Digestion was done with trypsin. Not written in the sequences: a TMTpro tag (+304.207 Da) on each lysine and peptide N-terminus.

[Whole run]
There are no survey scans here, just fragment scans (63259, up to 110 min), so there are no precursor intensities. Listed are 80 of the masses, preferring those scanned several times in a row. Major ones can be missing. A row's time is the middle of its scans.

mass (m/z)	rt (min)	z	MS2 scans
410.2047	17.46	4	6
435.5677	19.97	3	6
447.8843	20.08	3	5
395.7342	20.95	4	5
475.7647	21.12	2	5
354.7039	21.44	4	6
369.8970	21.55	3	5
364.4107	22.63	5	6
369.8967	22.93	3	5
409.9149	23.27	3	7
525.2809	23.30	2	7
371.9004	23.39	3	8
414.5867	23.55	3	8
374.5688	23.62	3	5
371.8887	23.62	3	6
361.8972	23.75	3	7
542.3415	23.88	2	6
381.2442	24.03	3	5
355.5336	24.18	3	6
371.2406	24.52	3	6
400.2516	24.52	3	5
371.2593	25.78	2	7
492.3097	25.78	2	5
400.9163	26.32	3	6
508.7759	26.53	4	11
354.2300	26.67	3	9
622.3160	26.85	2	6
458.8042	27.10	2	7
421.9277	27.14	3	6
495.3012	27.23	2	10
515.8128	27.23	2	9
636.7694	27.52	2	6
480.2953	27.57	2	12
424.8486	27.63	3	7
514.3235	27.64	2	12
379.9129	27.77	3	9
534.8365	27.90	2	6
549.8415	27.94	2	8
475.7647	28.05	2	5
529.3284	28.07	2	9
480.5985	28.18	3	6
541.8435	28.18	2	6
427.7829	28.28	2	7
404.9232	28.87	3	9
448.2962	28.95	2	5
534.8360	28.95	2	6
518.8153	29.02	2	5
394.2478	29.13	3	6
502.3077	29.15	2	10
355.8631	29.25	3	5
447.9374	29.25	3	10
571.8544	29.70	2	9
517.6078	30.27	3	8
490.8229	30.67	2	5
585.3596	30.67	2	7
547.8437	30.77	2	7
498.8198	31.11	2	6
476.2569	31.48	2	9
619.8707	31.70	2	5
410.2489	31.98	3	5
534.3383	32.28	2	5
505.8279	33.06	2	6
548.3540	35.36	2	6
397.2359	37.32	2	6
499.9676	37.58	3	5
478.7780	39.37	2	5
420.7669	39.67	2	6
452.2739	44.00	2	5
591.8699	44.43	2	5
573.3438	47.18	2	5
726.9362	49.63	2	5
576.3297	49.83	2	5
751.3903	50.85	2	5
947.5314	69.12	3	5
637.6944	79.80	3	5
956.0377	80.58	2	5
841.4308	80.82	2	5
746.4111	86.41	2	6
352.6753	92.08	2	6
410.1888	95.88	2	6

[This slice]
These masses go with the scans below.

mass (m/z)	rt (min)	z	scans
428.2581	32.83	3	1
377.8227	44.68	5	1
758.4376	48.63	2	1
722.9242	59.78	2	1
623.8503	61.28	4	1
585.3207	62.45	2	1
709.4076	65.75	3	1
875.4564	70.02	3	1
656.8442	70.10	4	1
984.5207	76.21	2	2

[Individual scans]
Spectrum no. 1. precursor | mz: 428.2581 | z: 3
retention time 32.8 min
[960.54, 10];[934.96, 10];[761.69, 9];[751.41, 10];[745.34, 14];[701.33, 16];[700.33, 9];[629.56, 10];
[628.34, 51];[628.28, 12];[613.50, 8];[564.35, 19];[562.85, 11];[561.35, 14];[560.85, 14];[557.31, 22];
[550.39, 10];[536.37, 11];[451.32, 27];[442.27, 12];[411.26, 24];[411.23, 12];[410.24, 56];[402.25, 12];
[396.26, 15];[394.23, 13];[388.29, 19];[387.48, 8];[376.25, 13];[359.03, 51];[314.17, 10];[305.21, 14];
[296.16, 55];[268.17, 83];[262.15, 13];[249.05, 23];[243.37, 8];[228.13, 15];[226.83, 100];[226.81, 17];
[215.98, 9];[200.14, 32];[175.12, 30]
Annotated peaks: none made
Best match: no peptide assigned

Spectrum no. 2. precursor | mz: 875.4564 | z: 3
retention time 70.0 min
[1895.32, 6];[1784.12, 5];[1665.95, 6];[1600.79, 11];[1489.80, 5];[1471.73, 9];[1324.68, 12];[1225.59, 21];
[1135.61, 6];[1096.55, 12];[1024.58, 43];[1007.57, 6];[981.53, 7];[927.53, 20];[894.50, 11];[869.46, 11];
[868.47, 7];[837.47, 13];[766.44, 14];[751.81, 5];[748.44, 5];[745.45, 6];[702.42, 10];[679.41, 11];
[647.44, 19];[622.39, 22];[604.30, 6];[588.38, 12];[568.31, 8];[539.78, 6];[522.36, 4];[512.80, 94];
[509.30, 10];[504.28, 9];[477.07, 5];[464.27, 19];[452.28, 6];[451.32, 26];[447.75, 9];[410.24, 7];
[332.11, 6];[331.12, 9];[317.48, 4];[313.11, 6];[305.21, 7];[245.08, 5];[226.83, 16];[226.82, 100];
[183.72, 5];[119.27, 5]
Annotated peaks:
451.32	y1
588.38	y2
702.42	y3
927.53	y5
464.27	y5++
1024.58	y6
512.80	y6++
452.28	b1
509.30	b2
622.39	b3
679.41	b4
766.44	b5
837.47	b6
894.50	b7
981.53	b8
1096.55	b9
1225.59	b10
1324.68	b11
1471.73	b12
1600.79	b13
1007.57	y6-NH3
504.28	y6-NH3++
1135.61	y7-H2O
568.31	y7-H2O++
869.46	p-H2O+++
245.08	internal-DE
331.12	internal-AGSD
332.11	internal-SDE
305.21	whole tag
Best match: FGIGSAGSDEVFEPPQNHK [near certain]

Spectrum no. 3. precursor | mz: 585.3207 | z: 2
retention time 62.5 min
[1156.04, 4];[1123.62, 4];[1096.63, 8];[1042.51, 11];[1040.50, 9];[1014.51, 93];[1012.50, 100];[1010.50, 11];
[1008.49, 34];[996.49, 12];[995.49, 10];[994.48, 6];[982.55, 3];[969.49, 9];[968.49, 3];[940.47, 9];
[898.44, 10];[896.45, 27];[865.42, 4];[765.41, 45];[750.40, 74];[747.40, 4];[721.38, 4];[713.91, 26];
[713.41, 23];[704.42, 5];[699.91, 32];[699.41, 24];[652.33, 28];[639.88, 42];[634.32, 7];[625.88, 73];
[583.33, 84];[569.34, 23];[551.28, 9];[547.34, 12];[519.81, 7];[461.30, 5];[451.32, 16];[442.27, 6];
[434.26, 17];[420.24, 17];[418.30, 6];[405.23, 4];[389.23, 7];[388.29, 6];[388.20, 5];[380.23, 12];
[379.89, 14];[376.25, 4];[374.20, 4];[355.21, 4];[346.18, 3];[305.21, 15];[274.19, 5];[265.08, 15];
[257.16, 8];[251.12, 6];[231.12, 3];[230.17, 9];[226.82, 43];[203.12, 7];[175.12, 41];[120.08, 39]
Annotated peaks:
175.12	y1
274.19	y2
405.23	y3
750.40	y6
420.24	b1
551.28	b2
652.33	b3
765.41	b4
896.45	b5
257.16	y2-NH3
388.20	y3-NH3
634.32	b3-H2O
747.40	b4-H2O
346.18	internal-MTL
305.21	whole tag
Best match: DMTLMVR [near certain]

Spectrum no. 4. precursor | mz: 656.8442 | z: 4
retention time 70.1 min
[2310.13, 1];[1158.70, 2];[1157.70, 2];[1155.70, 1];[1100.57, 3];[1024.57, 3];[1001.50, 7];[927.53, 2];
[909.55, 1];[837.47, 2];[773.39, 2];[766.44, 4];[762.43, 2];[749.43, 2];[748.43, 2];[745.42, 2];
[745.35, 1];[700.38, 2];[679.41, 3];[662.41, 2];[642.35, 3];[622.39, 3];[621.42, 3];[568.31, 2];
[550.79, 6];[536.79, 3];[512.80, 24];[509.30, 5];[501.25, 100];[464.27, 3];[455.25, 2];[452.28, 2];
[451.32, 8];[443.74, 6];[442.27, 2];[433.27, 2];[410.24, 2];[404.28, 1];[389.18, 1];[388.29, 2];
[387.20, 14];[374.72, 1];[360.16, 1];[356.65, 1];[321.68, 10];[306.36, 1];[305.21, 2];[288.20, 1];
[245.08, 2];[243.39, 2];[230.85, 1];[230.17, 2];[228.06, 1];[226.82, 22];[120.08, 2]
The same neutral mass as scan 2, at another charge and at about the same time. Recurring here: scan 2's b4, b5, b6, y1, y5, y5++, y6 and y6++.
Annotated peaks:
451.32	y1
927.53	y5
464.27	y5++
1024.57	y6
512.80	y6++
700.38	y9++
452.28	b1
509.30	b2
622.39	b3
679.41	b4
766.44	b5
837.47	b6
568.31	y7-H2O++
748.43	b5-H2O
120.08	Imm-F
305.21	whole tag
Best match: FGIGSAGSDEVFEPPQNHK [near certain]

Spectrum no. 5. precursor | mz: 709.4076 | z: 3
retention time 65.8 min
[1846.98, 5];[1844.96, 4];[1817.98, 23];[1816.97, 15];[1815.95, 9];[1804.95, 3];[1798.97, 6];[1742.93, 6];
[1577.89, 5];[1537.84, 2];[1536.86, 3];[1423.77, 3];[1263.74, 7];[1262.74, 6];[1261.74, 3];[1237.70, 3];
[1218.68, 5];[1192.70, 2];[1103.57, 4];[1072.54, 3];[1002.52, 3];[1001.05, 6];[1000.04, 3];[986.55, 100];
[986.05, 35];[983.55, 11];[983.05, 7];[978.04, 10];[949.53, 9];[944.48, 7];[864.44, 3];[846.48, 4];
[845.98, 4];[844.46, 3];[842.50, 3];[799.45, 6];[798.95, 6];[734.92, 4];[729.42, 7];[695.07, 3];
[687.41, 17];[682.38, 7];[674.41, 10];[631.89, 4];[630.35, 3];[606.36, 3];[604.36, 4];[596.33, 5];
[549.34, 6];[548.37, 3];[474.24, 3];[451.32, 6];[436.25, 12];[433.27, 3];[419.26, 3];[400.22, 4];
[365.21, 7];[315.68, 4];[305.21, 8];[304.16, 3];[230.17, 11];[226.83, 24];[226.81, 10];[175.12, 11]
Annotated peaks:
175.12	y1
304.16	y2
729.42	y6
365.21	y6++
631.89	y8++
1577.89	y11
845.98	y12++
436.25	b1
549.34	b2
606.36	b3
864.44	b5
734.92	b8++
798.95	b9++
400.22	y3-NH3
687.41	y9-H2O++
846.48	b10-H2O++
305.21	whole tag
799.45	b9++ isotope
Best match: MIGEETKAQILER [near certain]
Looks chimeric with: NPNVIVIQPTDNSALAR/3 at m/z 709.40, with b3 630.35, b5 842.50, y9 944.48, y10 1072.54

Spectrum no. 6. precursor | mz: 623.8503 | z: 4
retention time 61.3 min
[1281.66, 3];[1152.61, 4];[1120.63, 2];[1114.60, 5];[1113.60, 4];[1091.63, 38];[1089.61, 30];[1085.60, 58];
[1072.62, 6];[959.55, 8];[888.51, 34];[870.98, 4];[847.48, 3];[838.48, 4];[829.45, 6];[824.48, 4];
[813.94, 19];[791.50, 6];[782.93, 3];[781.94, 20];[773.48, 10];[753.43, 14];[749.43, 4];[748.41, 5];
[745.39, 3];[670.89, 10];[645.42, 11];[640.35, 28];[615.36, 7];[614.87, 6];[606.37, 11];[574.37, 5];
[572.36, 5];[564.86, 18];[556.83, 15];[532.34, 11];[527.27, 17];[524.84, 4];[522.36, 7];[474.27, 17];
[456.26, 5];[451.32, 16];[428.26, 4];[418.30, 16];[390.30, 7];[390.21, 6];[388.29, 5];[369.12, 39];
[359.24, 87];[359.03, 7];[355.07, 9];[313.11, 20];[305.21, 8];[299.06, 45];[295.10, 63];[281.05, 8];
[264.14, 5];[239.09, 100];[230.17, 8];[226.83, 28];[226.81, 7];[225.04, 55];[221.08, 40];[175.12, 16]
Annotated peaks:
175.12	y1
390.21	y3
527.27	y4
264.14	y4++
640.35	y5
753.43	y6
1152.61	y10
1281.66	y11
418.30	b1
556.83	b4++
606.37	b5++
670.89	b6++
813.94	b9++
390.30	a1
305.21	whole tag
Best match: LM[Oxidation]DKVEN[Deamidated]GNIILHTNR [likely]; LM[Oxidation]DKVENGN[Deamidated]IILHTNR [long shot]
The site of the modification is ambiguous.

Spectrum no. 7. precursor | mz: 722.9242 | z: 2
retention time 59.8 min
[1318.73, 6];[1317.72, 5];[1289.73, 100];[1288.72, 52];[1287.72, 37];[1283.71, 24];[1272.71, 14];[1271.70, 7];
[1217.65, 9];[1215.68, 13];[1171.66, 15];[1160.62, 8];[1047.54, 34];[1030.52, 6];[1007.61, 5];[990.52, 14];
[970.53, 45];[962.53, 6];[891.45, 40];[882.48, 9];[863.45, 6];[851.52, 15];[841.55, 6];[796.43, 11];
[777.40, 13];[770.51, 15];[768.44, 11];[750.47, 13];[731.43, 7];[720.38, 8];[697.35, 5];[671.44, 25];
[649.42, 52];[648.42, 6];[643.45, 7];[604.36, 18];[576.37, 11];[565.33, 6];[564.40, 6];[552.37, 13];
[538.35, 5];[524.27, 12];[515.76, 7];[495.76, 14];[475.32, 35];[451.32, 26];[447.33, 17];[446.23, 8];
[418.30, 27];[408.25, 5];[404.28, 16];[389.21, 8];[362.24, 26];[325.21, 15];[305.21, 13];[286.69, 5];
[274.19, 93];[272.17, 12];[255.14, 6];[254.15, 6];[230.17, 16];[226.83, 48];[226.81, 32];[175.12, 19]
Annotated peaks:
175.12	y1
274.19	y2
389.21	y3
970.53	y9
362.24	b1
475.32	b2
671.44	b4
770.51	b5
841.55	b6
1171.66	b9
447.33	a2
305.21	whole tag
Best match: GLPVVATNDVR [near certain]
Looks chimeric with: VNSDGNVGIGVTTPTK/3 at m/z 723.08, with y1 451.32, y2 552.37, y3 649.42, b4 720.38, y4 750.47, b5 777.40, y5 851.52, b6 891.45, b7 990.52, y7 1007.61, b8 1047.54, b9 1160.62, b10 1217.65

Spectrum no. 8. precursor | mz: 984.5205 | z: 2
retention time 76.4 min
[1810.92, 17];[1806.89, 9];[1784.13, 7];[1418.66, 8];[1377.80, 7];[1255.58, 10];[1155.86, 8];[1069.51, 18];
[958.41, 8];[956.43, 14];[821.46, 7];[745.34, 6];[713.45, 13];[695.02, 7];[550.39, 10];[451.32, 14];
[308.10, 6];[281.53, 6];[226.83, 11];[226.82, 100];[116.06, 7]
Annotated peaks:
451.32	y1
550.39	y2
713.45	y3
956.43	b7
1069.51	b8
1255.58	b9
1418.66	b10
Best match: GGYGSDDLWYVK [very likely]

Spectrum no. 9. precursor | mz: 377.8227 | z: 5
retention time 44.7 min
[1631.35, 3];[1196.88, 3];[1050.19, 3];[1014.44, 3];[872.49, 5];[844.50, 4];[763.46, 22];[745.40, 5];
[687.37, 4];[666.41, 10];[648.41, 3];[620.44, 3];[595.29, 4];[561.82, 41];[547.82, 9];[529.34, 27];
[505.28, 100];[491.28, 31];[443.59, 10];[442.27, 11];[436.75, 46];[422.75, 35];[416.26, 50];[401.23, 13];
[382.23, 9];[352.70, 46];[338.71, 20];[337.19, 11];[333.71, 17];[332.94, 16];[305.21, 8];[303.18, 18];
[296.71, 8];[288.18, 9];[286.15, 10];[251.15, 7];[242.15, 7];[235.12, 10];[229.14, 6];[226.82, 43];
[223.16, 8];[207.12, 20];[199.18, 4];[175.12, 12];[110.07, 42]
Annotated peaks:
175.12	y1
303.18	y2
416.26	y3
529.34	y4
666.41	y5
333.71	y5++
763.46	y6
382.23	y6++
288.18	b2++
352.70	b3++
401.23	b4++
872.49	b5
436.75	b5++
505.28	b6++
337.19	b6+++
561.82	b7++
286.15	y2-NH3
687.37	b3-NH3
844.50	a5
207.12	internal-PH-CO
223.16	internal-HL-CO
235.12	internal-PH
242.15	internal-LQ
251.15	internal-HL
110.07	Imm-H
305.21	whole tag
Best match: RNEPAHLPHILQR [near certain]

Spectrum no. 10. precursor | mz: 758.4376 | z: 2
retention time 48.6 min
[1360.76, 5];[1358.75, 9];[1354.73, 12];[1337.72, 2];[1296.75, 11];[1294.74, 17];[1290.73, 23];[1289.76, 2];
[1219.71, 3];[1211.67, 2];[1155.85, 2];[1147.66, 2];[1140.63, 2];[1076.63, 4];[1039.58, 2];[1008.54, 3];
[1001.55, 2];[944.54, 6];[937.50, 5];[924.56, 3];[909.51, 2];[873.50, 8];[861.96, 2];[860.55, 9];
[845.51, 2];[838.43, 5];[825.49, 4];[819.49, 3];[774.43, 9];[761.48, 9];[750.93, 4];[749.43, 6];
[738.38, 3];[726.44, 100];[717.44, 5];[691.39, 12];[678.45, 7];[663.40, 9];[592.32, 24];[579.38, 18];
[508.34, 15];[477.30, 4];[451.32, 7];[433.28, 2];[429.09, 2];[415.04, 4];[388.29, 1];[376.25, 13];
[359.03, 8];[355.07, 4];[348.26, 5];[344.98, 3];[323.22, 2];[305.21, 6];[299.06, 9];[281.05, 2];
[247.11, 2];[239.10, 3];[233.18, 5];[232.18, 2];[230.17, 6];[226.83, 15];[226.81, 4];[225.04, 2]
Annotated peaks:
451.32	y1
508.34	y2
579.38	y3
678.45	y4
825.49	y5
924.56	y6
1039.58	y7
1140.63	y8
376.25	b1
477.30	b2
592.32	b3
691.39	b4
838.43	b5
937.50	b6
1008.54	b7
761.48	y5-CH4SO
860.55	y6-CH4SO
1076.63	y8-CH4SO
774.43	b5-CH4SO
873.50	b6-CH4SO
944.54	b7-CH4SO
1001.55	b8-CH4SO
348.26	a1
663.40	a4
909.51	a6
726.44	p-CH4SO++
749.43	p-H2O++
305.21	whole tag
Best match: ATDVM[Oxidation]VAGK [near certain]

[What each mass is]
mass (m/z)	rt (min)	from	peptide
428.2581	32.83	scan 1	unlabelled
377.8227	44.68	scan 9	RNEPAHLPHILQR
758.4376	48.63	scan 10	ATDVM[Oxidation]VAGK
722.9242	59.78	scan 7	GLPVVATNDVR
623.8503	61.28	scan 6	LM[Oxidation]DKVEN[Deamidated]GNIILHTNR (site uncertain)
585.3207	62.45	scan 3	DMTLMVR
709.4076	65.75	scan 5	MIGEETKAQILER
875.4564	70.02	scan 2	FGIGSAGSDEVFEPPQNHK
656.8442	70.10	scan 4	FGIGSAGSDEVFEPPQNHK
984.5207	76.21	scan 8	GGYGSDDLWYVK